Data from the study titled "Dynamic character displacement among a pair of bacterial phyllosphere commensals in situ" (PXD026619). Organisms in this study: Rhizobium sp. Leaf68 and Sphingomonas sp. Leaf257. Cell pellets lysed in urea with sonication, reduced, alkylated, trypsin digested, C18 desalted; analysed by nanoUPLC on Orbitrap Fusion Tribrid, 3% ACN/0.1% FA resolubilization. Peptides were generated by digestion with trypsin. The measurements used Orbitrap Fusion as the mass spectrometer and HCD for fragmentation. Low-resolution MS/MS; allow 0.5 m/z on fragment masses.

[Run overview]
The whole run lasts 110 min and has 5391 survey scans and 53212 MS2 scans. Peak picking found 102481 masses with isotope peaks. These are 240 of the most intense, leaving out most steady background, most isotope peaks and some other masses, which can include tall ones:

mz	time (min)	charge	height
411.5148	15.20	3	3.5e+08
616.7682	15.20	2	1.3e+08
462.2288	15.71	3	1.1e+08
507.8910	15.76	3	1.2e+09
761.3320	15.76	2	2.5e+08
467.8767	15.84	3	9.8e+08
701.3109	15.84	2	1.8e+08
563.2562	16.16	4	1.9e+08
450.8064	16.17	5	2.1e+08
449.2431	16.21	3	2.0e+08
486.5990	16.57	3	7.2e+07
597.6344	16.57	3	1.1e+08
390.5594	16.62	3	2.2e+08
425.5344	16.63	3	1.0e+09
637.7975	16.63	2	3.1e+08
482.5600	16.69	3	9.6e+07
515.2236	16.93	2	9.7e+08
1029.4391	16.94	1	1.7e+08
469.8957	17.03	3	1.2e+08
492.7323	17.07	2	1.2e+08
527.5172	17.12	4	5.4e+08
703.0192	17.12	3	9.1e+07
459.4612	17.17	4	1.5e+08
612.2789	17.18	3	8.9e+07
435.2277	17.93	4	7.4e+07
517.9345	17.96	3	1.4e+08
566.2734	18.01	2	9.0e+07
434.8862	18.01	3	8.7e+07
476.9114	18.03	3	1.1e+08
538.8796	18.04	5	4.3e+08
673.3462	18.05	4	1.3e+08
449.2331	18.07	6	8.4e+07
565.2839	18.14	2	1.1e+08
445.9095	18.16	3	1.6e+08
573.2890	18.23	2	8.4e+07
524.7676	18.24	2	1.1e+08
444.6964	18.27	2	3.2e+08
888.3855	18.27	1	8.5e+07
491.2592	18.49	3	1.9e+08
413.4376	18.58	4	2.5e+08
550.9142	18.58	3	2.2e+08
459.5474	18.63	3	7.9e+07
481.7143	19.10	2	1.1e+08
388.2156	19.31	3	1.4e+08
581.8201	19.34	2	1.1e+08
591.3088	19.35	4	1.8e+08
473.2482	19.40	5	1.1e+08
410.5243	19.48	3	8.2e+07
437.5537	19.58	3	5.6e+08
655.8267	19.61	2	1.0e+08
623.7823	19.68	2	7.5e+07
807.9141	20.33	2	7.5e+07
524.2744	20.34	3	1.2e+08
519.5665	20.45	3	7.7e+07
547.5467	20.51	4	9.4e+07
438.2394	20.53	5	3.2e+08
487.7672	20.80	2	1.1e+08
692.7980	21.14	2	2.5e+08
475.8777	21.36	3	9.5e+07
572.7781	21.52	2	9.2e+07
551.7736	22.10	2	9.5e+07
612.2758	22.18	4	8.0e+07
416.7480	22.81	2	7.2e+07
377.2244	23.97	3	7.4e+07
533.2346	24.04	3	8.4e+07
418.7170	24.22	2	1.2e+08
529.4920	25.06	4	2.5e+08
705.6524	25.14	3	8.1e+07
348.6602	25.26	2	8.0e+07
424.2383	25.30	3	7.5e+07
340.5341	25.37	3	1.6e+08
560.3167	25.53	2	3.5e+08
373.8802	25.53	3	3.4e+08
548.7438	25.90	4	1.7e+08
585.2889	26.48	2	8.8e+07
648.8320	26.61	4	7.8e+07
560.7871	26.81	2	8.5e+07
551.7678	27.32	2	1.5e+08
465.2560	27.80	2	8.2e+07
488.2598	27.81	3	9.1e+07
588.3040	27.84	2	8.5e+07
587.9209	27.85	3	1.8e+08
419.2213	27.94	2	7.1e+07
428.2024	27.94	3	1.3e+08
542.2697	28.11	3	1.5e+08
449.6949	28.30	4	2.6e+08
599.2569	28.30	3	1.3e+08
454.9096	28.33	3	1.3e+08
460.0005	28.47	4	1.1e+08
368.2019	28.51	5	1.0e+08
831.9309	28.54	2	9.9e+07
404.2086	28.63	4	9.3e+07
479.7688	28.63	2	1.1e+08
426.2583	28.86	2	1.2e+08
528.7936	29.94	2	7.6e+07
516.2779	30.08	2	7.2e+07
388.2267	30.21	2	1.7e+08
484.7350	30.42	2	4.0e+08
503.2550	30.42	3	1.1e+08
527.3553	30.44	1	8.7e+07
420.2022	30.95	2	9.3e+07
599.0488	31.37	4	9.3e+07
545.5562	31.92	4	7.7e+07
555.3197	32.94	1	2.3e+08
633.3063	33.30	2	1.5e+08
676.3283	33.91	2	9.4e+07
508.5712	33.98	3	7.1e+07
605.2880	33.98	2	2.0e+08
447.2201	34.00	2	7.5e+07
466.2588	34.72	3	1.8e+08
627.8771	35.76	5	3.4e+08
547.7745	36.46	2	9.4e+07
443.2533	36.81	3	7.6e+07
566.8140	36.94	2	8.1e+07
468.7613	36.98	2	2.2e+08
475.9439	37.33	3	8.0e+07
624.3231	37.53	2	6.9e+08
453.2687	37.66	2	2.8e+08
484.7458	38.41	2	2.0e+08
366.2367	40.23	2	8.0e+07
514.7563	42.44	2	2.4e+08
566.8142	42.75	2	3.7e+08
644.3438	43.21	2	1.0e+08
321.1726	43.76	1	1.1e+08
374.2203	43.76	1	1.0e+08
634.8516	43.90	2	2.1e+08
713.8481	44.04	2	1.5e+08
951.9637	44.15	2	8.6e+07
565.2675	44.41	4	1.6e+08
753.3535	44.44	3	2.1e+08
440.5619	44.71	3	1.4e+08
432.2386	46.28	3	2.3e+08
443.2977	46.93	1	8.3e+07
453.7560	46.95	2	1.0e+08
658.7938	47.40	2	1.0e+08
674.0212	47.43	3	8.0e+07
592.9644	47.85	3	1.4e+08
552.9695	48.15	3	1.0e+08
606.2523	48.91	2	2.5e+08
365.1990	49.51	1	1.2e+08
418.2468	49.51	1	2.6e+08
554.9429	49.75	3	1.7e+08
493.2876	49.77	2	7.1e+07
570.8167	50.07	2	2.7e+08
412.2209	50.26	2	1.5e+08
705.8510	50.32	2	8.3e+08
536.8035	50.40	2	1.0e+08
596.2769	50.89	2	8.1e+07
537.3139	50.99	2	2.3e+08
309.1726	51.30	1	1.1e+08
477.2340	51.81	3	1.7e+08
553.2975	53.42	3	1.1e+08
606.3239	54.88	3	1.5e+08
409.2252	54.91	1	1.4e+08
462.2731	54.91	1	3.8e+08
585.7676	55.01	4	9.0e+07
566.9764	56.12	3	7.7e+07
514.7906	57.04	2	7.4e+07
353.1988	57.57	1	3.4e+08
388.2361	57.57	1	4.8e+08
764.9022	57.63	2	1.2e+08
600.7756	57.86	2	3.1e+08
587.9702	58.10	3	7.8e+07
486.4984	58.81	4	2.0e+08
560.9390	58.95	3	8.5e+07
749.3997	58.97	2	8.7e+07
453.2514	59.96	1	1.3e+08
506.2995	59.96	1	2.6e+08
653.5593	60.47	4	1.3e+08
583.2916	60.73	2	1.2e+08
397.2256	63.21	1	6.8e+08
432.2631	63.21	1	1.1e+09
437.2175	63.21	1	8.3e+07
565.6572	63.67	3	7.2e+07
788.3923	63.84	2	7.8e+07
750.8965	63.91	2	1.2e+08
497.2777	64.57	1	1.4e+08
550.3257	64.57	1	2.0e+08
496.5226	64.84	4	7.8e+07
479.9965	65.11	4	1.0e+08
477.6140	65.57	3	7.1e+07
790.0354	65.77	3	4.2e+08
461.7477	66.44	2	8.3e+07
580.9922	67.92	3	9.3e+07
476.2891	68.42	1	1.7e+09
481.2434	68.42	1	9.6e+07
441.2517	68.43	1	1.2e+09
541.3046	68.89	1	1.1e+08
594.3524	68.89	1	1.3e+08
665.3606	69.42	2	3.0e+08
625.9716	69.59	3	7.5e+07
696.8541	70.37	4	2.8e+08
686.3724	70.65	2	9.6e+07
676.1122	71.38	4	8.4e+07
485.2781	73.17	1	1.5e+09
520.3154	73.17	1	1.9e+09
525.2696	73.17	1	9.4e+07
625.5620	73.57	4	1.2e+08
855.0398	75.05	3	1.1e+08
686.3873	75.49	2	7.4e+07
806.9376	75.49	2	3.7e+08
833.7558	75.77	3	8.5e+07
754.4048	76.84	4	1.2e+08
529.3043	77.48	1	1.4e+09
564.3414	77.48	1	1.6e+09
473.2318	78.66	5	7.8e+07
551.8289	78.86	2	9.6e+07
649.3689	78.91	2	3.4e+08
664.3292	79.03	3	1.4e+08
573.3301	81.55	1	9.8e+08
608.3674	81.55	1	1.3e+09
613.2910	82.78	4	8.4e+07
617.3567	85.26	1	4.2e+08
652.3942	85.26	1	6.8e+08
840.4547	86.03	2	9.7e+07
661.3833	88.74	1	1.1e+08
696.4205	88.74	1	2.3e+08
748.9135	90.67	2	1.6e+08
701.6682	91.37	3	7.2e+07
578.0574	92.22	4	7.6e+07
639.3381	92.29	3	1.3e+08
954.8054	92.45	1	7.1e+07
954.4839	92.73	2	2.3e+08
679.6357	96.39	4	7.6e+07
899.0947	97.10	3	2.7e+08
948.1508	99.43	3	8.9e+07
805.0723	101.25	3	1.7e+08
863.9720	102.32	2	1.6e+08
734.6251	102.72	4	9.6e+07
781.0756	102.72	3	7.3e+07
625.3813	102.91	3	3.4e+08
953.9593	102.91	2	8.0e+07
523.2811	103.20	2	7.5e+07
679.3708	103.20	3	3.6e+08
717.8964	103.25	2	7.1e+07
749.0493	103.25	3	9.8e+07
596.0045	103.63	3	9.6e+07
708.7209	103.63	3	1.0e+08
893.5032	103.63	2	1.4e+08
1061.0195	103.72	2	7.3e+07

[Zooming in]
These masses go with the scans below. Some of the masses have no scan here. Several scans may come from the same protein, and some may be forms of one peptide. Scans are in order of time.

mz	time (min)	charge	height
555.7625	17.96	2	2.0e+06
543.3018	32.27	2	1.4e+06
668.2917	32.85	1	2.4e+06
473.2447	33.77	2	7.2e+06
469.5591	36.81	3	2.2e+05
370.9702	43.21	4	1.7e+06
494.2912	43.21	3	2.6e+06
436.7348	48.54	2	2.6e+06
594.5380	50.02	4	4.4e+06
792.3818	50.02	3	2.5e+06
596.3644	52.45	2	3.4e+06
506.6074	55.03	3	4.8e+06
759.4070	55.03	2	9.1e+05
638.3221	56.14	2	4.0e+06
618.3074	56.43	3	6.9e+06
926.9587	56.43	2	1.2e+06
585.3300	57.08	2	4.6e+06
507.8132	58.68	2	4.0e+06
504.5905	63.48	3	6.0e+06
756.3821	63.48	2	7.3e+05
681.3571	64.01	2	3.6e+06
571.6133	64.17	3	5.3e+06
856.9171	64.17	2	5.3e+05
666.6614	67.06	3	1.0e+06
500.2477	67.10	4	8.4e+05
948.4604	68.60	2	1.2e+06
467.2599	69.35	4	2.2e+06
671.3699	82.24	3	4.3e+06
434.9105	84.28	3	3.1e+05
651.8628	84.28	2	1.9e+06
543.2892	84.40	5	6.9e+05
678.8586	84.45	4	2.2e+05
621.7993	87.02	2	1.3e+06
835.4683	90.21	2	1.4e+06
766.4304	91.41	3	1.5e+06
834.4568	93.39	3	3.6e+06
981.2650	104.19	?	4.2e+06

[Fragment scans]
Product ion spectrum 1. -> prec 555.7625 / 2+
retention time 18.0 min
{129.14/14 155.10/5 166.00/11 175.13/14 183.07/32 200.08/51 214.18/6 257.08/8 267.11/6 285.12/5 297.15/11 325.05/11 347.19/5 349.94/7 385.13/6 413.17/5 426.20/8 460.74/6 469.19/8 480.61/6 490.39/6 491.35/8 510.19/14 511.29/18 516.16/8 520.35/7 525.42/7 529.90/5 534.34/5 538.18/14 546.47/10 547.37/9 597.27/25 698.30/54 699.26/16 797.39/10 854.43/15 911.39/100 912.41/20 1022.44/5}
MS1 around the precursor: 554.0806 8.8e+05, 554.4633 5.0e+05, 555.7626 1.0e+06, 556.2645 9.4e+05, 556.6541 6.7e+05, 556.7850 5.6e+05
Best match: AQGGVSTYGDR (98%)
From: Outer membrane receptor protein involved in Fe transport (HNP52_001513, A0A7W7JZV0, Sphingomonas kyeonggiensis)
Ion assignments: 175.13: y_1 | 347.19: y_3 | 510.19: y_4 | 698.30: y_6 | 349.94: y_6^2 | 797.39: y_7 | 854.43: y_8 | 911.39: y_9 | 520.35: y_10^2 | 200.08: b_2 | 257.08: b_3 | 413.17: b_5 | 1022.44: y_10-NH3 | 511.29: y_10-H2O^2 | 183.07: b_2-NH3 | 297.15: b_4-NH3 | 385.13: a_5 | 699.26: y_6 isotope | 912.41: y_9 isotope

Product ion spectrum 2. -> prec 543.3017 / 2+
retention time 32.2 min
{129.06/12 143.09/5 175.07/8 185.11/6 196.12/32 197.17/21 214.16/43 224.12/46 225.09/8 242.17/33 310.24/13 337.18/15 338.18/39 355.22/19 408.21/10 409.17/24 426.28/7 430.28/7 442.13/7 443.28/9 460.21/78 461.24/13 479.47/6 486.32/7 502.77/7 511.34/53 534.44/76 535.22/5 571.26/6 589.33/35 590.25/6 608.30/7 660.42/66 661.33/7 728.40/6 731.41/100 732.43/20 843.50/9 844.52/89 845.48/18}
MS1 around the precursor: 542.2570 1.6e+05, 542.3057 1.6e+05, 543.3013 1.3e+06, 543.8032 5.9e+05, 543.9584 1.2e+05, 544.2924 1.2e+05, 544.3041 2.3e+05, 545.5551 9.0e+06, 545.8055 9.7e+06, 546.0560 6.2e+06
Best match: QLIAAEPTSR (99%)
From: Magnesium transporter MgtE (mgtE, A0ABU5LPS0, Sphingomonas sanguinis)
Ion assignments: 175.07: y_1 | 460.21: y_4 | 589.33: y_5 | 660.42: y_6 | 731.41: y_7 | 844.52: y_8 | 242.17: b_2 | 355.22: b_3 | 426.28: b_4 | 443.28: y_4-NH3 | 571.26: y_5-H2O | 224.12: b_2-H2O | 337.18: b_3-H2O | 338.18: b_3-NH3 | 408.21: b_4-H2O | 409.17: b_4-NH3 | 608.30: b_6-H2O | 214.16: a_2 | 534.44: precursor-H2O^2 | 461.24: y_4 isotope | 590.25: y_5 isotope | 661.33: y_6 isotope | 732.43: y_7 isotope | 845.48: y_8 isotope

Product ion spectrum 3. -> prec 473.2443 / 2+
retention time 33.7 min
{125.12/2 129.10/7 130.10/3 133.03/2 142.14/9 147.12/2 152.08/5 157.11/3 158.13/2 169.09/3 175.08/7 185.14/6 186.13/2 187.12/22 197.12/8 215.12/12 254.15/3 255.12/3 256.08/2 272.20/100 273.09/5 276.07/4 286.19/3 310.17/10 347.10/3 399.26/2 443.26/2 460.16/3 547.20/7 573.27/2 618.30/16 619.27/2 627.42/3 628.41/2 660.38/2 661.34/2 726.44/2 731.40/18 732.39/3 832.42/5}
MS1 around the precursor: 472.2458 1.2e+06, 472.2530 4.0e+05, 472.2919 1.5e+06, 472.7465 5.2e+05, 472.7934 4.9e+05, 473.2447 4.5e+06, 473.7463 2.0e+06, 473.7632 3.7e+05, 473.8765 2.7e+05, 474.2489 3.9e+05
Best match: LTLAC[Carbamidomethyl]DPR (98%)
From: Lipoprotein (N4G62_16270, A0ABU5LUH0, Sphingomonas sanguinis)
Ion assignments: 175.08: y_1 | 272.20: y_2 | 547.20: y_4 | 618.30: y_5 | 731.40: y_6 | 832.42: y_7 | 215.12: b_2 | 399.26: b_4 | 157.11: y_1-H2O | 254.15: y_2-H2O | 255.12: y_2-NH3 | 197.12: b_2-H2O | 187.12: a_2 | 619.27: y_5 isotope | 732.39: y_6 isotope

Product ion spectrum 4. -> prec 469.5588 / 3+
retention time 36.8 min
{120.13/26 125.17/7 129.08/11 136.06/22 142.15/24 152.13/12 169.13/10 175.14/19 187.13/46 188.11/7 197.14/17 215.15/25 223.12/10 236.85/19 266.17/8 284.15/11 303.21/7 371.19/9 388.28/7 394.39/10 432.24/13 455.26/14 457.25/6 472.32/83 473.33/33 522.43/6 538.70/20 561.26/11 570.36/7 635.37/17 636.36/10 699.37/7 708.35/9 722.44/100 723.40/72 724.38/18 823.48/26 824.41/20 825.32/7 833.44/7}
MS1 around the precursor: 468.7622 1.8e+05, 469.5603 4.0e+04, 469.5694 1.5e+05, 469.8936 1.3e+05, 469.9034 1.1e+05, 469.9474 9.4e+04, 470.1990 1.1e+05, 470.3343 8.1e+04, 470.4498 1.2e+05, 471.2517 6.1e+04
Best match: unknown

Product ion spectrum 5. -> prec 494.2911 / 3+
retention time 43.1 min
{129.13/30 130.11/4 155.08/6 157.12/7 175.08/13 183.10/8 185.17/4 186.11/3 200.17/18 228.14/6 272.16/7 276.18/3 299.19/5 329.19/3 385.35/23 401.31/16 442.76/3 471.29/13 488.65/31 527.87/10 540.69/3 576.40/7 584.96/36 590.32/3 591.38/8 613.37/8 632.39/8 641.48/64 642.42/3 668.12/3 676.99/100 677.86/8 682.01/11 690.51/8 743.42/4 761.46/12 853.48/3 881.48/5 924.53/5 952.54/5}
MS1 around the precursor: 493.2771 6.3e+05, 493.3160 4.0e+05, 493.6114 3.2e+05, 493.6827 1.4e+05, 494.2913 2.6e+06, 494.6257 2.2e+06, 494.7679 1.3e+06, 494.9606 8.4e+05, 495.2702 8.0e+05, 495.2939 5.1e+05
Best match: KAINIGDRPDIIR (99%)
From: Phosphate regulon transcriptional regulatory protein PhoB (phoB, A0A147I0F8, Sphingomonas sanguinis)
Ion assignments: 175.08: y_1 | 401.31: y_3 | 613.37: y_5 | 385.35: y_6^2 | 442.76: y_7^2 | 471.29: y_8^2 | 527.87: y_9^2 | 584.96: y_10^2 | 641.48: y_11^2 | 676.99: y_12^2 | 200.17: b_2 | 299.19: b_6^2 | 924.53: y_8-NH3 | 632.39: y_11-H2O^2 | 183.10: b_2-NH3 | 488.65: precursor-H2O^3

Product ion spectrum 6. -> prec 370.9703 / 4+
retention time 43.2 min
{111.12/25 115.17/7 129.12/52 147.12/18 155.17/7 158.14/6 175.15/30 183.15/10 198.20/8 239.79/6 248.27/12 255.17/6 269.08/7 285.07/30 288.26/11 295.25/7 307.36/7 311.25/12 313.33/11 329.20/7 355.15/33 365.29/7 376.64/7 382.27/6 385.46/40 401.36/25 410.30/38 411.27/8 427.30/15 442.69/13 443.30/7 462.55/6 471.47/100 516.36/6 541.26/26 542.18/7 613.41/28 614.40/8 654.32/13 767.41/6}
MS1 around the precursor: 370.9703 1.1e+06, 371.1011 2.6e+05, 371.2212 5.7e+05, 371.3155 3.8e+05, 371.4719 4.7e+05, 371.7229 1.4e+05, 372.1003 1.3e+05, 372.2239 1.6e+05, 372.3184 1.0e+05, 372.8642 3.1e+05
The same neutral mass as scan 5, at another charge and at about the same time. Shared peaks include scan 5's y_1, y_3, y_5, y_6^2, y_7^2 and y_8^2.
Best match: KAINIGDRPDIIR (99%)
From: Phosphate regulon transcriptional regulatory protein PhoB (phoB, A0A147I0F8, Sphingomonas sanguinis)
Ion assignments: 175.15: y_1 | 288.26: y_2 | 401.36: y_3 | 516.36: y_4 | 613.41: y_5 | 307.36: y_5^2 | 385.46: y_6^2 | 442.69: y_7^2 | 471.47: y_8^2 | 313.33: b_3 | 427.30: b_4 | 541.26: b_10^2 | 654.32: b_12^2 | 158.14: y_1-NH3 | 183.15: b_2-NH3 | 295.25: b_3-H2O | 410.30: b_4-NH3 | 411.27: b_4-NH3 isotope | 614.40: y_5 isotope

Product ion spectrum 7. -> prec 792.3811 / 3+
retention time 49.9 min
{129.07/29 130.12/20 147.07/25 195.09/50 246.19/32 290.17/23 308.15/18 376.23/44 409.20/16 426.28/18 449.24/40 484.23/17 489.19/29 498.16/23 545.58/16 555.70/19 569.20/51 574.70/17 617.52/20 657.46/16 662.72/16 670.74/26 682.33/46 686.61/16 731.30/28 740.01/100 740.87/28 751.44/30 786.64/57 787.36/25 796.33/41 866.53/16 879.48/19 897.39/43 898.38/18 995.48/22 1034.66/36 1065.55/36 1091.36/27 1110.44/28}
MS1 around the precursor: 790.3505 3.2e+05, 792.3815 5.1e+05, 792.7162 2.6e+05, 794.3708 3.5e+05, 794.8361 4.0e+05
Best match: HGITC[Carbamidomethyl]LNTPGTIDEDYRGEVK (99%)
From: Deoxyuridine 5'-triphosphate nucleotidohydrolase (dut, A0ABU5LPA6, Sphingomonas sanguinis)
Ion assignments: 147.07: y_1 | 246.19: y_2 | 751.44: y_6 | 376.23: y_6^2 | 866.53: y_7 | 995.48: y_8 | 1110.44: y_9 | 555.70: y_9^2 | 662.72: y_11^2 | 740.01: y_13^2 | 1034.66: y_18^2 | 1091.36: y_19^2 | 195.09: b_2 | 308.15: b_3 | 409.20: b_4 | 569.20: b_5 | 682.33: b_6 | 796.33: b_7 | 897.39: b_8 | 449.24: b_8^2 | 1065.55: b_19^2 | 129.07: y_1-H2O | 290.17: b_3-H2O | 879.48: b_8-H2O | 498.16: y_8^2 or b_9^2 | 731.30: y_13-NH3^2 or y_13-H2O^2 | 786.64: precursor-H2O^3 | 898.38: b_8 isotope

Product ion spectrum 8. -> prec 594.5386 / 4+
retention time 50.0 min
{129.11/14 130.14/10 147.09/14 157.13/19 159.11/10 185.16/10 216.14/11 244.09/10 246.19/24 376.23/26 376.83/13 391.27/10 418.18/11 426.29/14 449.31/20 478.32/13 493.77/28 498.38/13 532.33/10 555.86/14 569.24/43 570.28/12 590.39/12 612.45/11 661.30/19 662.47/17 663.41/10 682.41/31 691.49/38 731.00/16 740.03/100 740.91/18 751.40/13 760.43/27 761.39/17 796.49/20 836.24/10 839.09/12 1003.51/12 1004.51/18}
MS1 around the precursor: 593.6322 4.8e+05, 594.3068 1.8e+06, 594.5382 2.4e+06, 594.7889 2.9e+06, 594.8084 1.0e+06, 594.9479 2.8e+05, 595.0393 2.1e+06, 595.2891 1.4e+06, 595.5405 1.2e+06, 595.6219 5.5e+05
Same neutral mass as scan 7, at another charge and at about the same time. Shared peaks include that scan's b_7, b_8^2, y_1, y_2, y_6, y_6^2, y_9^2 and y_13^2.
Best match: HGITC[Carbamidomethyl]LNTPGTIDEDYRGEVK (99%)
From: Deoxyuridine 5'-triphosphate nucleotidohydrolase (dut, A0ABU5LPA6, Sphingomonas sanguinis)
Ion assignments: 147.09: y_1 | 246.19: y_2 | 751.40: y_6 | 376.23: y_6^2 | 555.86: y_9^2 | 612.45: y_10^2 | 691.49: y_12^2 | 740.03: y_13^2 | 493.77: y_13^3 | 569.24: b_5 | 682.41: b_6 | 796.49: b_7 | 449.31: b_8^2 | 129.11: y_1-H2O | 731.00: y_13-H2O^2 | 391.27: b_4-H2O | 590.39: precursor-H2O^4 | 570.28: b_5 isotope

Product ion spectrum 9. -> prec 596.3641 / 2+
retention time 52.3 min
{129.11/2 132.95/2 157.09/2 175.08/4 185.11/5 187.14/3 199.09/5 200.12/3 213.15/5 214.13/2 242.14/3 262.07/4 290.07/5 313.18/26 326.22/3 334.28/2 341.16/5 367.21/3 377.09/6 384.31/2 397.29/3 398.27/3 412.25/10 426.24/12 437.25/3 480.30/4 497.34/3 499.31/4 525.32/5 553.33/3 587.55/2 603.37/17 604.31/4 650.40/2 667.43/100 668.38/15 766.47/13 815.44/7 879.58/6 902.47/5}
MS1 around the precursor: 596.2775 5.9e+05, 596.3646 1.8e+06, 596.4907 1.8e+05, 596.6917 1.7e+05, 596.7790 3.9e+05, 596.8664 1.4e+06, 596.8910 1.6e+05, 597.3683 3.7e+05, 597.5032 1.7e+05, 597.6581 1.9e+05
Best match: IAQLVPAPVQR (99%)
From: Deoxyuridine 5'-triphosphate nucleotidohydrolase (dut, A0ABU5LPA6, Sphingomonas sanguinis)
Ion assignments: 175.08: y_1 | 499.31: y_4 | 667.43: y_6 | 334.28: y_6^2 | 766.47: y_7 | 879.58: y_8 | 185.11: b_2 | 313.18: b_3 | 426.24: b_4 | 525.32: b_5 | 553.33: y_5-NH3 | 650.40: y_6-NH3 | 398.27: a_4 | 497.34: a_5 | 668.38: y_6 isotope

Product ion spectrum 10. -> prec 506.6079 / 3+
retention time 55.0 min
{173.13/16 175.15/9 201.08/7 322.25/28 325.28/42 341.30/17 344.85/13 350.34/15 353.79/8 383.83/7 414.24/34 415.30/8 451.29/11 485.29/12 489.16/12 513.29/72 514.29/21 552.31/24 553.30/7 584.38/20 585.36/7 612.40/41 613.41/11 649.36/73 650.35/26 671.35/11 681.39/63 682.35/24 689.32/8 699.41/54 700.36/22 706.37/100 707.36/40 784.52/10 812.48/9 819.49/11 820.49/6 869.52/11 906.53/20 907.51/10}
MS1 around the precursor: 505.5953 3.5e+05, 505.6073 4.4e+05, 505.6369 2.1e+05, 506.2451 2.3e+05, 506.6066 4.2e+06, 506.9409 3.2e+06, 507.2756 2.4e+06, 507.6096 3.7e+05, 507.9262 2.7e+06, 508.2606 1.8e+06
Best match: RAGEVVSLGPTEFR (99%)
From: Phosphate regulon transcriptional regulatory protein PhoB (phoB, A0A147I0F8, Sphingomonas sanguinis)
Ion assignments: 175.15: y_1 | 322.25: y_2 | 451.29: y_3 | 552.31: y_4 | 649.36: y_5 | 325.28: y_5^2 | 706.37: y_6 | 353.79: y_6^2 | 819.49: y_7 | 906.53: y_8 | 681.39: y_13^2 | 414.24: b_4 | 513.29: b_5 | 612.40: b_6 | 699.41: b_7 | 350.34: b_7^2 | 812.48: b_8 | 869.52: b_9 | 689.32: y_6-NH3 | 341.30: b_7-H2O^2 | 485.29: a_5 | 584.38: a_6 | 415.30: b_4 isotope | 514.29: b_5 isotope | 553.30: y_4 isotope | 613.41: b_6 isotope | 650.35: y_5 isotope | 700.36: b_7 isotope | 707.36: y_6 isotope | 820.49: y_7 isotope | 907.51: y_8 isotope

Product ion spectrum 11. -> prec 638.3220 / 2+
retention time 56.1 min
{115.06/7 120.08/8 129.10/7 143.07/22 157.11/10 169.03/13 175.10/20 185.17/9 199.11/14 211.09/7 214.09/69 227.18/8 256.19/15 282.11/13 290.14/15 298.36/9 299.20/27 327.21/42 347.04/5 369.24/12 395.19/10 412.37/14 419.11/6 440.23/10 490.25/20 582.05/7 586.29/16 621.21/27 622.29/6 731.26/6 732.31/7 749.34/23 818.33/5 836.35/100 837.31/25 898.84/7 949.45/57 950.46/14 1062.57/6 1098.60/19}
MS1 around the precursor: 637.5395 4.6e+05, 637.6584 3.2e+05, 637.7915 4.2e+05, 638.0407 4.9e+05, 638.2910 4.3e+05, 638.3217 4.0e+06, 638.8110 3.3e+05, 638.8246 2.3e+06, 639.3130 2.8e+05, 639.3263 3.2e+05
Best match: AAALLSQMAEDR (99%)
From: Magnesium transporter MgtE (mgtE, A0ABU5LPS0, Sphingomonas sanguinis)
Ion assignments: 175.10: y_1 | 290.14: y_2 | 419.11: y_3 | 490.25: y_4 | 621.21: y_5 | 749.34: y_6 | 836.35: y_7 | 949.45: y_8 | 1062.57: y_9 | 143.07: b_2 | 214.09: b_3 | 327.21: b_4 | 440.23: b_5 | 157.11: y_1-H2O | 731.26: y_6-H2O | 732.31: y_6-NH3 | 818.33: y_7-H2O | 115.06: a_2 | 299.20: a_4 | 412.37: a_5 | 622.29: y_5 isotope | 837.31: y_7 isotope | 950.46: y_8 isotope

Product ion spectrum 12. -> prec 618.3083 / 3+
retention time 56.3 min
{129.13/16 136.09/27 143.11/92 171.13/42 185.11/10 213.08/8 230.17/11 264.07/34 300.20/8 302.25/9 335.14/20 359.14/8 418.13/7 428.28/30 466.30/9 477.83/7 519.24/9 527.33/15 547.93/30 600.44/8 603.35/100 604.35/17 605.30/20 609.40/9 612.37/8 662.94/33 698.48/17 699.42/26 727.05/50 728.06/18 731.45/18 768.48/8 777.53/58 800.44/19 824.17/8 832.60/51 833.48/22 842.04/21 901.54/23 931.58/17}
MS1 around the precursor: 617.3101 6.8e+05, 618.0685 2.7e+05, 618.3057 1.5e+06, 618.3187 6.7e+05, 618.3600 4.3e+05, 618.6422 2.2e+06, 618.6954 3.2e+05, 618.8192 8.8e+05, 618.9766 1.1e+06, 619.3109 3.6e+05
Best match: GLETGADDYVTKPFSPR (99%)
From: Phosphate regulon transcriptional regulatory protein PhoB (phoB, A0A147I0F8, Sphingomonas sanguinis)
Ion assignments: 359.14: y_3 | 603.35: y_5 | 302.25: y_5^2 | 731.45: y_6 | 832.60: y_7 | 931.58: y_8 | 466.30: y_8^2 | 547.93: y_9^2 | 605.30: y_10^2 | 662.94: y_11^2 | 698.48: y_12^2 | 727.05: y_13^2 | 777.53: y_14^2 | 842.04: y_15^2 | 171.13: b_2 | 300.20: b_3 | 768.48: y_14-H2O^2 | 143.11: a_2 | 612.37: precursor-H2O^3 | 136.09: Imm-Y | 604.35: y_5 isotope | 833.48: y_7 isotope

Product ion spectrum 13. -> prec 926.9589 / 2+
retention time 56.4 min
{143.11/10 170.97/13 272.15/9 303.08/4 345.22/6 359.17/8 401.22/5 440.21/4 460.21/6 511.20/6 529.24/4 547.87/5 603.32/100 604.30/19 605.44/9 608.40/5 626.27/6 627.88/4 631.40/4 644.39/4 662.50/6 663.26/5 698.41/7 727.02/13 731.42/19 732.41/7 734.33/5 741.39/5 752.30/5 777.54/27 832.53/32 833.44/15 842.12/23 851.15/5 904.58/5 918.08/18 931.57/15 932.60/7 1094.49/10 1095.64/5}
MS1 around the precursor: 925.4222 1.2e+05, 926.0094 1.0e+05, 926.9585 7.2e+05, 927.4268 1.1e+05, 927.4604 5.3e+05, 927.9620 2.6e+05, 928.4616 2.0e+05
Same neutral mass as scan 12, in a different charge state and at about the same time. Shared peaks include scan 12's y_6, y_7, y_8, y_9^2, y_12^2, y_13^2, y_14^2 and y_15^2.
Best match: GLETGADDYVTKPFSPR (99%)
From: Phosphate regulon transcriptional regulatory protein PhoB (phoB, A0A147I0F8, Sphingomonas sanguinis)
Ion assignments: 359.17: y_3 | 603.32: y_5 | 731.42: y_6 | 832.53: y_7 | 931.57: y_8 | 1094.49: y_9 | 547.87: y_9^2 | 698.41: y_12^2 | 727.02: y_13^2 | 777.54: y_14^2 | 842.12: y_15^2 | 170.97: b_2 | 401.22: b_4 | 529.24: b_6 | 644.39: b_7 | 440.21: b_5-H2O | 511.20: b_6-H2O | 626.27: b_7-H2O | 741.39: b_8-H2O | 143.11: a_2 | 272.15: y_2 or a_3 | 918.08: precursor-H2O^2 | 604.30: y_5 isotope | 732.41: y_6 isotope | 833.44: y_7 isotope | 932.60: y_8 isotope | 1095.64: y_9 isotope

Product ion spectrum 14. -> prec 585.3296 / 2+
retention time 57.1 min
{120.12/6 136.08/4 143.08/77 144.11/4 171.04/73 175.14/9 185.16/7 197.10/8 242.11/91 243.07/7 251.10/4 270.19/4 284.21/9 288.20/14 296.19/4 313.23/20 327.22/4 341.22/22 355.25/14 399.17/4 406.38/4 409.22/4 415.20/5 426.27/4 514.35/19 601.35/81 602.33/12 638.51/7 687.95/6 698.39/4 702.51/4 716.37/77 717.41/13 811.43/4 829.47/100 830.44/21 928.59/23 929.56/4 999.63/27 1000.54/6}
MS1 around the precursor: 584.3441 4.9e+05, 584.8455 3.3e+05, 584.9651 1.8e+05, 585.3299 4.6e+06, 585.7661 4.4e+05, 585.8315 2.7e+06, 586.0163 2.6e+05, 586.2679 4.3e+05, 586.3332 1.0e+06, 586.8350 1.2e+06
Best match: AVAVLDSPELR (99%)
From: Magnesium transporter MgtE (mgtE, A0ABU5LPS0, Sphingomonas sanguinis)
Ion assignments: 175.14: y_1 | 288.20: y_2 | 514.35: y_4 | 601.35: y_5 | 716.37: y_6 | 829.47: y_7 | 415.20: y_7^2 | 928.59: y_8 | 999.63: y_9 | 171.04: b_2 | 242.11: b_3 | 341.22: b_4 | 270.19: y_2-H2O | 399.17: y_3-H2O | 698.39: y_6-H2O | 811.43: y_7-H2O | 406.38: y_7-H2O^2 | 638.51: b_7-H2O | 143.08: a_2 | 313.23: a_4 | 426.27: a_5 | 602.33: y_5 isotope | 717.41: y_6 isotope | 830.44: y_7 isotope | 929.56: y_8 isotope | 1000.54: y_9 isotope

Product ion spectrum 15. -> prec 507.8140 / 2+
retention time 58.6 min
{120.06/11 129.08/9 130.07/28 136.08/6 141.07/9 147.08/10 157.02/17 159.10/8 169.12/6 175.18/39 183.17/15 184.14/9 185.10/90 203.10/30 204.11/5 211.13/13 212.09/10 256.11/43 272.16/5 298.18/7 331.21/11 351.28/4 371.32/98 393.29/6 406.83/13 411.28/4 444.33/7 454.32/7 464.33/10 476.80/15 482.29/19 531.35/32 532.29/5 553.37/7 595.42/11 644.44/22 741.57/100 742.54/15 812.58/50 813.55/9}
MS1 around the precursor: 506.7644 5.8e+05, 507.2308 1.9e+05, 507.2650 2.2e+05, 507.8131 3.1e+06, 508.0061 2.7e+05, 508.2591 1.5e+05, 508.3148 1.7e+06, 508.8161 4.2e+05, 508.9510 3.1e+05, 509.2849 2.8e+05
Best match: TTAPISIAIK (99%)
From: Deoxyuridine 5'-triphosphate nucleotidohydrolase (dut, A0ABU5LPA6, Sphingomonas sanguinis)
Ion assignments: 147.08: y_1 | 331.21: y_3 | 444.33: y_4 | 531.35: y_5 | 644.44: y_6 | 741.57: y_7 | 812.58: y_8 | 406.83: y_8^2 | 203.10: b_2 | 129.08: y_1-H2O | 130.07: y_1-NH3 | 185.10: b_2-H2O | 256.11: b_3-H2O | 553.37: b_6-H2O | 175.18: a_2 | 371.32: y_7^2 or b_4 | 532.29: y_5 isotope | 742.54: y_7 isotope | 813.55: y_8 isotope

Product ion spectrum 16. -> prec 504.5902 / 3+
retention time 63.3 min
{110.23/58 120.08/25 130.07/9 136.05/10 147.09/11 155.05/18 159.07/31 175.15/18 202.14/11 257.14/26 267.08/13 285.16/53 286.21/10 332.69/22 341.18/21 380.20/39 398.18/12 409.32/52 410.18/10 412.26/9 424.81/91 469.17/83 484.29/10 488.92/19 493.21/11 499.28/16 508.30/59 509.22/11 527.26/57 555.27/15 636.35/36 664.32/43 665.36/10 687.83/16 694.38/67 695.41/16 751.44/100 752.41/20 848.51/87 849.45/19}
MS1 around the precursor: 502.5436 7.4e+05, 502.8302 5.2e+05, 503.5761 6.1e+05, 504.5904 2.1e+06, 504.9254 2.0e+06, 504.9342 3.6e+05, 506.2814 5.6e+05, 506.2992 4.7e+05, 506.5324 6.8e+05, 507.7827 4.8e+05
Best match: HFLEHPGWVFSR (99%)
From: Phosphate regulon transcriptional regulatory protein PhoB (phoB, A0A147I0F8, Sphingomonas sanguinis)
Ion assignments: 175.15: y_1 | 409.32: y_3 | 508.30: y_4 | 694.38: y_5 | 751.44: y_6 | 848.51: y_7 | 424.81: y_7^2 | 493.21: y_8^2 | 687.83: y_11^2 | 285.16: b_2 | 398.18: b_3 | 527.26: b_4 | 664.32: b_5 | 332.69: b_5^2 | 484.29: y_8-H2O^2 | 267.08: b_2-H2O | 380.20: b_3-H2O | 257.14: a_2 | 636.35: a_5 | 110.23: Imm-H | 120.08: Imm-F | 159.07: Imm-W | 410.18: y_3 isotope | 509.22: y_4 isotope | 665.36: b_5 isotope | 695.41: y_5 isotope | 752.41: y_6 isotope | 849.45: y_7 isotope

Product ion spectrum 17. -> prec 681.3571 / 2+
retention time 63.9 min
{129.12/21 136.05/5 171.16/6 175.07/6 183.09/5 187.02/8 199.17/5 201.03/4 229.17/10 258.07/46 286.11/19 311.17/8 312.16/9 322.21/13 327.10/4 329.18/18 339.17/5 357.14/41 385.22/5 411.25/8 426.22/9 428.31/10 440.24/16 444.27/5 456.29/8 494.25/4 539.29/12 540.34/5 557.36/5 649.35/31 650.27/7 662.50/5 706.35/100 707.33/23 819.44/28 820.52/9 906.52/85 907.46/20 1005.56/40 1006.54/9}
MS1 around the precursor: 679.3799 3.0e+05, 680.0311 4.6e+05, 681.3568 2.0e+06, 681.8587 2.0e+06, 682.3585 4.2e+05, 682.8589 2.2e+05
Compared with scan 10, the neutral mass is about 156.10 Da lighter. Shared peaks include that scan's y_1, y_2, y_5, y_6, y_7 and y_8. Moved by the same mass: scan 10's b_4 to 258.07 (b_3 here), b_5 to 357.14 (b_4 here), b_6 to 456.29 (b_5 here).
Best match: AGEVVSLGPTEFR (99%)
From: Phosphate regulon transcriptional regulatory protein PhoB (phoB, A0A147I0F8, Sphingomonas sanguinis)
Ion assignments: 175.07: y_1 | 322.21: y_2 | 649.35: y_5 | 706.35: y_6 | 819.44: y_7 | 906.52: y_8 | 1005.56: y_9 | 129.12: b_2 | 258.07: b_3 | 357.14: b_4 | 456.29: b_5 | 494.25: y_9-H2O^2 | 339.17: b_4-H2O | 329.18: a_4 | 428.31: a_5 | 650.27: y_5 isotope | 707.33: y_6 isotope | 820.52: y_7 isotope | 907.46: y_8 isotope | 1006.54: y_9 isotope

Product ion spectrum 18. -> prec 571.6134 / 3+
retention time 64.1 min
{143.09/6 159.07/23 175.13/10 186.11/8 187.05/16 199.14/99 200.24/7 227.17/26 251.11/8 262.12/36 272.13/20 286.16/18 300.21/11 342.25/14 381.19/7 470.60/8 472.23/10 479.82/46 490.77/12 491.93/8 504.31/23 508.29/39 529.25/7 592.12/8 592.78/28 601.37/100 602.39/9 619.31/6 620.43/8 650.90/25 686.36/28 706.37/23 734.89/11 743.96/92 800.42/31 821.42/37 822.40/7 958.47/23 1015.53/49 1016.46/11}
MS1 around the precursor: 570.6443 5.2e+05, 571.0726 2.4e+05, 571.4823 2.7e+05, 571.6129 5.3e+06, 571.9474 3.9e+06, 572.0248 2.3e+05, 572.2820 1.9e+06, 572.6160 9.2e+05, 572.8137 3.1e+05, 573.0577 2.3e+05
Best match: LLDAVWGHDSDIESR (99%)
From: Phosphate regulon transcriptional regulatory protein PhoB (phoB, A0A147I0F8, Sphingomonas sanguinis)
Ion assignments: 175.13: y_1 | 262.12: y_2 | 504.31: y_4 | 619.31: y_5 | 706.37: y_6 | 821.42: y_7 | 958.47: y_8 | 479.82: y_8^2 | 1015.53: y_9 | 508.29: y_9^2 | 601.37: y_10^2 | 650.90: y_11^2 | 686.36: y_12^2 | 743.96: y_13^2 | 800.42: y_14^2 | 227.17: b_2 | 342.25: b_3 | 734.89: y_13-H2O^2 | 199.14: a_2 | 159.07: Imm-W | 822.40: y_7 isotope | 1016.46: y_9 isotope

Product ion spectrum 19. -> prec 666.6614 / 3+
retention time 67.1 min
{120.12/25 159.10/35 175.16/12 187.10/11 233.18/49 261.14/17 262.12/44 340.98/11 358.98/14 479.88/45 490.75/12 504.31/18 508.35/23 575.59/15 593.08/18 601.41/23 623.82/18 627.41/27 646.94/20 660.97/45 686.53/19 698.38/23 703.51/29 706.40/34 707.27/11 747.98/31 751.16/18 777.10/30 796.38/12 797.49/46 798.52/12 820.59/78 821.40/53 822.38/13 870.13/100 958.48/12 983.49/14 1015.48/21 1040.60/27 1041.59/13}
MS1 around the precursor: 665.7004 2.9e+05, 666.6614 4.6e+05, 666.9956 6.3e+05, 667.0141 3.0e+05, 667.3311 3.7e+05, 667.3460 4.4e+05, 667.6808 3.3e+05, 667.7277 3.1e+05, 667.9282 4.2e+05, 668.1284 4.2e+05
Against scan 18, the neutral mass is about 285.14 Da heavier. Shared peaks include that scan's y_6, y_7, y_8, y_8^2, y_9, y_9^2, y_10^2 and y_12^2. Shifted by that mass: that scan's b_3 to 627.41 (b_5 here).
Best match: ERLLDAVWGHDSDIESR (99%)
From: Phosphate regulon transcriptional regulatory protein PhoB (phoB, A0A147I0F8, Sphingomonas sanguinis)
Ion assignments: 175.16: y_1 | 262.12: y_2 | 504.31: y_4 | 706.40: y_6 | 821.40: y_7 | 958.48: y_8 | 479.88: y_8^2 | 1015.48: y_9 | 508.35: y_9^2 | 601.41: y_10^2 | 686.53: y_12^2 | 623.82: y_16^3 | 627.41: b_5 | 698.38: b_6 | 797.49: b_7 | 983.49: b_8 | 1040.60: b_9 | 646.94: b_11^2 | 747.98: b_13^2 | 660.97: precursor-H2O^3 | 159.10: Imm-W | 707.27: y_6 isotope | 798.52: b_7 isotope | 822.38: y_7 isotope | 1041.59: b_9 isotope

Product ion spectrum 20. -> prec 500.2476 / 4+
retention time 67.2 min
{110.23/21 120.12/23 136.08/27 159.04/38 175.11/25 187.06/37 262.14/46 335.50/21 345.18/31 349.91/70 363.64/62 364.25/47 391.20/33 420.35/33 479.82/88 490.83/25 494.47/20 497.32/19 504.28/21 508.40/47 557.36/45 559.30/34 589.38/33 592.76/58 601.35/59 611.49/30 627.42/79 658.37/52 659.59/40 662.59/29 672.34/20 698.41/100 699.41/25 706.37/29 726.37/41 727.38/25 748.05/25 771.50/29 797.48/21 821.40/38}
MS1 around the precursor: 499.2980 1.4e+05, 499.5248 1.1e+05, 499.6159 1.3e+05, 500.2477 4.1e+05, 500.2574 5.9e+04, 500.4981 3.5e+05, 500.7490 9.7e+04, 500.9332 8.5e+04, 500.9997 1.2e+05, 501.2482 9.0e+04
Same neutral mass as scan 19, at another charge and at about the same time. Recurring here: that scan's y_1, y_2, y_4, y_6, y_7, y_8^2, y_9^2 and y_10^2.
Best match: ERLLDAVWGHDSDIESR (99%)
From: Phosphate regulon transcriptional regulatory protein PhoB (phoB, A0A147I0F8, Sphingomonas sanguinis)
Ion assignments: 175.11: y_1 | 262.14: y_2 | 391.20: y_3 | 504.28: y_4 | 706.37: y_6 | 821.40: y_7 | 479.82: y_8^2 | 508.40: y_9^2 | 601.35: y_10^2 | 627.42: b_5 | 698.41: b_6 | 349.91: b_6^2 | 797.48: b_7 | 589.38: b_10^2 | 748.05: b_13^2 | 110.23: Imm-H | 159.04: Imm-W | 699.41: b_6 isotope

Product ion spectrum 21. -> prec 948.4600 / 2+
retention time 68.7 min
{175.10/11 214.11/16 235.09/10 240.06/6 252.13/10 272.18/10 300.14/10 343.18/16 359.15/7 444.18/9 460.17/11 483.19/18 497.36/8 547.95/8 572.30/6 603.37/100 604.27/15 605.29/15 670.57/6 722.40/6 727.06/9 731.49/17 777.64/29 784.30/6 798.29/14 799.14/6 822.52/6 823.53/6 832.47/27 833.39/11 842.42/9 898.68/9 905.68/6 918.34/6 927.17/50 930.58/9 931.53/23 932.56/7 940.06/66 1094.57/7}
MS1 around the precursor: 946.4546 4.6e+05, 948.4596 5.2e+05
Compared with scan 13, the neutral mass is about 43.00 Da heavier. Recurring here: scan 13's y_5, y_6, y_7, y_8, y_9, y_9^2, y_13^2 and y_14^2. Shifted by that mass: that scan's b_2 to 214.11, b_4 to 444.18, b_6 to 572.30.
Best match: [Carbamyl]-GLETGADDYVTKPFSPR (85%); alternatively none of these (15%)
From: Phosphate regulon transcriptional regulatory protein PhoB (phoB, A0A147I0F8, Sphingomonas sanguinis)
Ion assignments: 175.10: y_1 | 272.18: y_2 | 359.15: y_3 | 603.37: y_5 | 731.49: y_6 | 832.47: y_7 | 931.53: y_8 | 1094.57: y_9 | 547.95: y_9^2 | 727.06: y_13^2 | 777.64: y_14^2 | 898.68: y_16^2 | 214.11: b_2 | 343.18: b_3 | 444.18: b_4 | 572.30: b_6 | 483.19: b_5-H2O | 784.30: b_8-H2O | 604.27: y_5 isotope | 833.39: y_7 isotope | 932.56: y_8 isotope

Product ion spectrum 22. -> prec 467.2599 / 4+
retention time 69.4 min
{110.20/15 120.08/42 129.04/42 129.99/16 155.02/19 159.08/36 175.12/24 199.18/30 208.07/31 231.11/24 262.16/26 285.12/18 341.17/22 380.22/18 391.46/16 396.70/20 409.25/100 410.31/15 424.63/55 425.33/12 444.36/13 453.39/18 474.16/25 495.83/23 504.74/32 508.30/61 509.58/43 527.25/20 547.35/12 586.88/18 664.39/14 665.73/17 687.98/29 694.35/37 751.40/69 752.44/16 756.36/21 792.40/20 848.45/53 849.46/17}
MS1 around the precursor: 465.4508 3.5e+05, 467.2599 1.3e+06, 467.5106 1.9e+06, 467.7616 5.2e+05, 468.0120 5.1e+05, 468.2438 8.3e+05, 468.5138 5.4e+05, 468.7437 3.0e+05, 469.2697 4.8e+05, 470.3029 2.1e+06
Compared with scan 16, the neutral mass is about 354.26 Da heavier. Recurring here: scan 16's y_1, y_3, y_4, y_5, y_6, y_7, y_7^2 and y_11^2. Shifted by that mass, divided by the ion's charge: that scan's b_5^2 to 509.58 (b_8^2 here).
Best match: LLKHFLEHPGWVFSR (99%)
From: Phosphate regulon transcriptional regulatory protein PhoB (phoB, A0A147I0F8, Sphingomonas sanguinis)
Ion assignments: 175.12: y_1 | 262.16: y_2 | 409.25: y_3 | 508.30: y_4 | 694.35: y_5 | 751.40: y_6 | 848.45: y_7 | 424.63: y_7^2 | 687.98: y_11^2 | 756.36: y_12^2 | 504.74: y_12^3 | 547.35: y_13^3 | 509.58: b_8^2 | 586.88: b_10^2 | 199.18: a_2 | 110.20: Imm-H | 120.08: Imm-F | 159.08: Imm-W | 410.31: y_3 isotope | 849.46: y_7 isotope

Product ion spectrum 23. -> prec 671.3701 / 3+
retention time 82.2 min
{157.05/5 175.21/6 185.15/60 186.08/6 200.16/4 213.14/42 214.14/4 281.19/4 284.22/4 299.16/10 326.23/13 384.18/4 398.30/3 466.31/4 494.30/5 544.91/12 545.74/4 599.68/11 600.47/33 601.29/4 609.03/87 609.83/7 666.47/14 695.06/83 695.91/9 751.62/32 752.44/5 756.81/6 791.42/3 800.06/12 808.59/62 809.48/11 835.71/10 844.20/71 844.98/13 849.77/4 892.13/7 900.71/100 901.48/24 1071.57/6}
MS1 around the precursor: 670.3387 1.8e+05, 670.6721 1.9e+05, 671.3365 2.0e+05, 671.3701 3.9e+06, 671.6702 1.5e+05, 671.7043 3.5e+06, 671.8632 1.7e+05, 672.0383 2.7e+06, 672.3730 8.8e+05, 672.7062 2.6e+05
Best match: VILANLGDQPFEVVRGER (99%)
From: Deoxyuridine 5'-triphosphate nucleotidohydrolase (dut, A0ABU5LPA6, Sphingomonas sanguinis)
Ion assignments: 175.21: y_1 | 544.91: y_9^2 | 609.03: y_10^2 | 666.47: y_11^2 | 695.06: y_12^2 | 751.62: y_13^2 | 808.59: y_14^2 | 900.71: y_16^2 | 213.14: b_2 | 326.23: b_3 | 157.05: y_1-H2O | 1071.57: y_9-NH3 | 494.30: b_5-NH3 | 185.15: a_2 | 844.20: y_15^2 or y_7

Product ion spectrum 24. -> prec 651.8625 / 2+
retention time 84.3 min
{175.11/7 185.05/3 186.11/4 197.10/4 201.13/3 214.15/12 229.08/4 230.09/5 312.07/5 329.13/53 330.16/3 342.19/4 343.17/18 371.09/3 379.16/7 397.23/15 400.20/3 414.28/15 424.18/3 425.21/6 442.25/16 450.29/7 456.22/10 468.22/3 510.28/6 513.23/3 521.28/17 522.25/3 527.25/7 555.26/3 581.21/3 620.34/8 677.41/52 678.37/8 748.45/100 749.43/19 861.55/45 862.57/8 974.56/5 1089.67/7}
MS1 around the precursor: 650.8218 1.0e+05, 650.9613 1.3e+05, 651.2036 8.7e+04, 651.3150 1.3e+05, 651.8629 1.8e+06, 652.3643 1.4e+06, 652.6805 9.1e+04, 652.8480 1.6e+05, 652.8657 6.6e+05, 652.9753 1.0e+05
Best match: VNDLIAGVAAGFR (99%)
From: Magnesium transporter MgtE (mgtE, A0ABU5LPS0, Sphingomonas sanguinis)
Ion assignments: 175.11: y_1 | 379.16: y_3 | 450.29: y_4 | 521.28: y_5 | 620.34: y_6 | 677.41: y_7 | 748.45: y_8 | 861.55: y_9 | 974.56: y_10 | 1089.67: y_11 | 214.15: b_2 | 329.13: b_3 | 442.25: b_4 | 555.26: b_5 | 197.10: b_2-NH3 | 312.07: b_3-NH3 | 424.18: b_4-H2O | 425.21: b_4-NH3 | 186.11: a_2 | 414.28: a_4 | 527.25: a_5 | 522.25: y_5 isotope | 678.37: y_7 isotope | 749.43: y_8 isotope | 862.57: y_9 isotope

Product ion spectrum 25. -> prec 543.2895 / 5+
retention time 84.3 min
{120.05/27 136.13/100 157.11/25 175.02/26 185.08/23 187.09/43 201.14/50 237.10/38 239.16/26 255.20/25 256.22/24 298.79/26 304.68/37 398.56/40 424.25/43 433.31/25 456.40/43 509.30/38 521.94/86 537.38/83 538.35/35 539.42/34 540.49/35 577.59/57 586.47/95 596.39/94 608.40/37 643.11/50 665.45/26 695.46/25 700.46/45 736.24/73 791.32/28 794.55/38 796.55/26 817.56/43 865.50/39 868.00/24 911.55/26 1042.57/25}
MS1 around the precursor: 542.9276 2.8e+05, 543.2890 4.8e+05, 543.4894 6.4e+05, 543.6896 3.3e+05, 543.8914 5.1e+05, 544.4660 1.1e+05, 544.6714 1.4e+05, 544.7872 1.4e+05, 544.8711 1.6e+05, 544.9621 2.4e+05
Best match: VRPALAGEALTYADIEMDTVGHKVR (99%)
From: Phosphate regulon transcriptional regulatory protein PhoB (phoB, A0A147I0F8, Sphingomonas sanguinis)
Ion assignments: 175.02: y_1 | 596.39: y_5 | 298.79: y_5^2 | 695.46: y_6 | 796.55: y_7 | 911.55: y_8 | 456.40: y_8^2 | 1042.57: y_9 | 521.94: y_9^2 | 586.47: y_10^2 | 643.11: y_11^2 | 700.46: y_12^2 | 736.24: y_13^2 | 817.56: y_14^2 | 868.00: y_15^2 | 424.25: b_4 | 537.38: b_5 | 608.40: b_6 | 304.68: b_6^2 | 665.45: b_7 | 794.55: b_8 | 865.50: b_9 | 433.31: b_9^2 | 540.49: b_11^2 | 157.11: y_1-H2O | 239.16: b_2-NH3 | 136.13: Imm-Y | 538.35: b_5 isotope

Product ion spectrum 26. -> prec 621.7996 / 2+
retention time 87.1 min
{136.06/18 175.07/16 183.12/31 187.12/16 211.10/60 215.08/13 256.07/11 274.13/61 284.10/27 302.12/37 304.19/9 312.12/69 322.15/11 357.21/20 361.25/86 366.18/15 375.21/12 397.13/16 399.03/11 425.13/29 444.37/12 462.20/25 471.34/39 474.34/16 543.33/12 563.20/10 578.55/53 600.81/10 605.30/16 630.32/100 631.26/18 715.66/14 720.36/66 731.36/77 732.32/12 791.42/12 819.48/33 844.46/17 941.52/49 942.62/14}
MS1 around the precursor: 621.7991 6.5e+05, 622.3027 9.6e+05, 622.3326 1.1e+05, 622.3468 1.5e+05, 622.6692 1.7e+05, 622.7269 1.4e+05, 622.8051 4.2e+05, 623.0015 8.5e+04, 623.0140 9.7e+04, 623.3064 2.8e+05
Best match: DWPLTPGDWR (95%)
From: Lipoprotein (N4G62_16270, A0ABU5LUH0, Sphingomonas sanguinis)
Ion assignments: 175.07: y_1 | 361.25: y_2 | 630.32: y_5 | 731.36: y_6 | 366.18: y_6^2 | 844.46: y_7 | 941.52: y_8 | 471.34: y_8^2 | 302.12: b_2 | 357.21: y_6-H2O^2 | 284.10: b_2-H2O | 274.13: a_2 | 631.26: y_5 isotope | 732.32: y_6 isotope | 942.62: y_8 isotope

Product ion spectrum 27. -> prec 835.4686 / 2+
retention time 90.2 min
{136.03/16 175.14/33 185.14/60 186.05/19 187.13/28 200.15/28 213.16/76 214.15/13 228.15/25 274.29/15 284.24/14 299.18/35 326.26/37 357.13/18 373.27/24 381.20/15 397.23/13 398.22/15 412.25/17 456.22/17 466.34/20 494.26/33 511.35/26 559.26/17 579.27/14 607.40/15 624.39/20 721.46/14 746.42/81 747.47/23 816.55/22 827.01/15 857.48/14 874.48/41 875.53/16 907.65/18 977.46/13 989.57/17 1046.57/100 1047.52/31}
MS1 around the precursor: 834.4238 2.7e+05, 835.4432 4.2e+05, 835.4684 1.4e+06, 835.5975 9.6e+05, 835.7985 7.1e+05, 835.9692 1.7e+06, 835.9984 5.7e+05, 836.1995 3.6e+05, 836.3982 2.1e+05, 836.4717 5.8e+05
Compared with scan 23, the neutral mass is about 342.17 Da lighter. Shared peaks include that scan's b_2, b_3 and y_1.
Best match: VILANLGDQPFEVVR (99%)
From: Deoxyuridine 5'-triphosphate nucleotidohydrolase (dut, A0ABU5LPA6, Sphingomonas sanguinis)
Ion assignments: 175.14: y_1 | 274.29: y_2 | 373.27: y_3 | 746.42: y_6 | 874.48: y_7 | 989.57: y_8 | 1046.57: y_9 | 213.16: b_2 | 326.26: b_3 | 397.23: b_4 | 511.35: b_5 | 624.39: b_6 | 857.48: y_7-NH3 | 494.26: b_5-NH3 | 607.40: b_6-NH3 | 185.14: a_2 | 747.47: y_6 isotope | 875.53: y_7 isotope | 1047.52: y_9 isotope

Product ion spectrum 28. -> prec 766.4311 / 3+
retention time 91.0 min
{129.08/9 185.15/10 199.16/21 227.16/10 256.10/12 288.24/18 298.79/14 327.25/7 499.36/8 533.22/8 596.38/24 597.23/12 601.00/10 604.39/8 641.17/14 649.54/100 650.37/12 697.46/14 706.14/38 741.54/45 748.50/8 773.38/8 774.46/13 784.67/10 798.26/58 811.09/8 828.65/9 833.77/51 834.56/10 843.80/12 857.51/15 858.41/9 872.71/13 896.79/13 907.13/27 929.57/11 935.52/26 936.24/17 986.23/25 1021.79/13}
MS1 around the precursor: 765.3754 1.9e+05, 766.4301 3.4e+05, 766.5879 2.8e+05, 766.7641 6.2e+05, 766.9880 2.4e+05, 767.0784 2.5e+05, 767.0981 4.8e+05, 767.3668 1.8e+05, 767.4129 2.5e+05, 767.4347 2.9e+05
Best match: AAIATGFAIAIPPGYEVQVRPR (90%)
From: Deoxyuridine 5'-triphosphate nucleotidohydrolase (dut, A0ABU5LPA6, Sphingomonas sanguinis)
Ion assignments: 601.00: y_10^2 | 649.54: y_11^2 | 706.14: y_12^2 | 741.54: y_13^2 | 798.26: y_14^2 | 833.77: y_15^2 | 907.13: y_16^2 | 986.23: y_18^2 | 1021.79: y_19^2 | 256.10: b_3 | 327.25: b_4 | 604.39: a_7 | 935.52: y_17^2 or b_19^2

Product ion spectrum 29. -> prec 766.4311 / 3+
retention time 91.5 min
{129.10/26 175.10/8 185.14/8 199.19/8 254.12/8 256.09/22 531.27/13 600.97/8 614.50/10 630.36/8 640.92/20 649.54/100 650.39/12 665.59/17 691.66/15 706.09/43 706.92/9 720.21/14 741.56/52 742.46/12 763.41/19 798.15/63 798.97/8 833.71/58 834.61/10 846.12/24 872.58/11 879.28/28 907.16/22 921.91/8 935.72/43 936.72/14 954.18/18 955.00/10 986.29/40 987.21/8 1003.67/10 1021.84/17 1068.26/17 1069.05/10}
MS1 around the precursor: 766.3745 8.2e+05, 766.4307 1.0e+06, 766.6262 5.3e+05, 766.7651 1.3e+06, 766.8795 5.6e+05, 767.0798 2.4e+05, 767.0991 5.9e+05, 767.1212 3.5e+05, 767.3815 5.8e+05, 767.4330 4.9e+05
Same precursor as scan 28 and at about the same time. Shared peaks include that scan's y_11^2, y_12^2, y_13^2, y_14^2, y_15^2, y_16^2, y_18^2 and y_19^2.
Best match: AAIATGFAIAIPPGYEVQVRPR (99%)
From: Deoxyuridine 5'-triphosphate nucleotidohydrolase (dut, A0ABU5LPA6, Sphingomonas sanguinis)
Ion assignments: 175.10: y_1 | 600.97: y_10^2 | 649.54: y_11^2 | 706.09: y_12^2 | 741.56: y_13^2 | 798.15: y_14^2 | 833.71: y_15^2 | 907.16: y_16^2 | 986.29: y_18^2 | 1021.84: y_19^2 | 256.09: b_3 | 254.12: y_2-H2O | 763.41: b_16-H2O^2 | 935.72: y_17^2 or b_19^2

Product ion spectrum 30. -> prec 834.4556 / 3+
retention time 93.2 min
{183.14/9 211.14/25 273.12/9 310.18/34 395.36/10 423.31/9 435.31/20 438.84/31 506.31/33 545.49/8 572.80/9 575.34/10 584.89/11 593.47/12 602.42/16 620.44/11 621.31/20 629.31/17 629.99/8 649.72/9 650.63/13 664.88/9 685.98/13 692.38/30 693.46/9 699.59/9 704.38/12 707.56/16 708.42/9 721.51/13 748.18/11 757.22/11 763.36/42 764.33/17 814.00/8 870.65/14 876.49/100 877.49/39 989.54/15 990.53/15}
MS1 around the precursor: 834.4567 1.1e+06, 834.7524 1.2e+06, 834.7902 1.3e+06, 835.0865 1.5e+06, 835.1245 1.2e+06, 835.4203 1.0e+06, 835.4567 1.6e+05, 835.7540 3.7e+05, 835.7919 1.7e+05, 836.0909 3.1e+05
Best match: GRFTIEQSGQVPLVIPAYAEIGR (99%)
From: Lipoprotein (N4G62_16270, A0ABU5LUH0, Sphingomonas sanguinis)
Ion assignments: 545.49: y_5 | 273.12: y_5^2 | 876.49: y_8 | 438.84: y_8^2 | 989.54: y_9 | 699.59: y_13^2 | 763.36: y_14^2 | 575.34: b_5 | 704.38: b_6 | 602.42: b_11^2 | 707.56: b_13^2 | 757.22: b_14^2 | 877.49: y_8 isotope

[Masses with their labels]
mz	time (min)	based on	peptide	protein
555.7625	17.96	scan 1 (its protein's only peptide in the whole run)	AQGGVSTYGDR	Outer membrane receptor protein involved in Fe transport (A0A7W7JZV0) (rests on one peptide)
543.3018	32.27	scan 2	QLIAAEPTSR	mgtE
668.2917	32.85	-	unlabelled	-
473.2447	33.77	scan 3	LTLAC[Carbamidomethyl]DPR	Lipoprotein (A0ABU5LUH0)
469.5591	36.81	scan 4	unlabelled	-
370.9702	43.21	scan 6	KAINIGDRPDIIR	phoB
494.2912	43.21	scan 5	KAINIGDRPDIIR	phoB
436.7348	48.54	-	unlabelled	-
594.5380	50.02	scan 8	HGITC[Carbamidomethyl]LNTPGTIDEDYRGEVK	dut
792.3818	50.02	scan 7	HGITC[Carbamidomethyl]LNTPGTIDEDYRGEVK	dut
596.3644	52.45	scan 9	IAQLVPAPVQR	dut
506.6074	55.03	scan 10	RAGEVVSLGPTEFR	phoB
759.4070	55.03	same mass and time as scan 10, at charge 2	RAGEVVSLGPTEFR	phoB
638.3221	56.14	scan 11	AAALLSQMAEDR	mgtE
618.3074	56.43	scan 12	GLETGADDYVTKPFSPR	phoB
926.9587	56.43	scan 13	GLETGADDYVTKPFSPR	phoB
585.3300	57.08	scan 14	AVAVLDSPELR	mgtE
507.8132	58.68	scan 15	TTAPISIAIK	dut
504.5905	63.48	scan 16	HFLEHPGWVFSR	phoB
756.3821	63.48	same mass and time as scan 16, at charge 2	HFLEHPGWVFSR	phoB
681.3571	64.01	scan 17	AGEVVSLGPTEFR	phoB
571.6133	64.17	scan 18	LLDAVWGHDSDIESR	phoB
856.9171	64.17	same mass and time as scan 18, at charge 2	LLDAVWGHDSDIESR	phoB
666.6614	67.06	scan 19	ERLLDAVWGHDSDIESR	phoB
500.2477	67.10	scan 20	ERLLDAVWGHDSDIESR	phoB
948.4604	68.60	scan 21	[Carbamyl]-GLETGADDYVTKPFSPR	phoB
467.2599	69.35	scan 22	LLKHFLEHPGWVFSR	phoB
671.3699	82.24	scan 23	VILANLGDQPFEVVRGER	dut
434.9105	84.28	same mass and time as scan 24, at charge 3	VNDLIAGVAAGFR	mgtE
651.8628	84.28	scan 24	VNDLIAGVAAGFR	mgtE
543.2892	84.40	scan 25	VRPALAGEALTYADIEMDTVGHKVR	phoB
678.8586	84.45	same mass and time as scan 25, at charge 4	VRPALAGEALTYADIEMDTVGHKVR	phoB
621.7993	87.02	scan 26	DWPLTPGDWR	Lipoprotein (A0ABU5LUH0)
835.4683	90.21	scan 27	VILANLGDQPFEVVR	dut
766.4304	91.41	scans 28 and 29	AAIATGFAIAIPPGYEVQVRPR	dut
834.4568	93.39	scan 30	GRFTIEQSGQVPLVIPAYAEIGR	Lipoprotein (A0ABU5LUH0)
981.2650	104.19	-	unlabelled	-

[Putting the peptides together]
- Scans 2, 11, 14 and 24: 4 peptides of Magnesium transporter MgtE (mgtE, A0ABU5LPS0, Sphingomonas sanguinis). These scans cover residues 2-14, 49-59, 73-84 and 177-186 of its 452 residues.
- Scans 3, 26 and 30: 3 peptides of Lipoprotein (N4G62_16270, A0ABU5LUH0, Sphingomonas sanguinis). These scans cover residues 55-64, 84-91 and 146-168 of its 175 residues.
- Scans 5, 6, 10, 12, 13, 16, 17, 18, 19, 20, 21, 22 and 25: 9 peptides of Phosphate regulon transcriptional regulatory protein PhoB (phoB, A0A147I0F8, Sphingomonas sanguinis). These scans cover residues 95-111, 124-194 and 205-217 of its 230 residues.
- Scans 7, 8, 9, 15, 23, 27, 28 and 29: 6 peptides of Deoxyuridine 5'-triphosphate nucleotidohydrolase (dut, A0ABU5LPA6, Sphingomonas sanguinis). These scans cover residues 2-11, 48-69 and 76-125 of its 149 residues.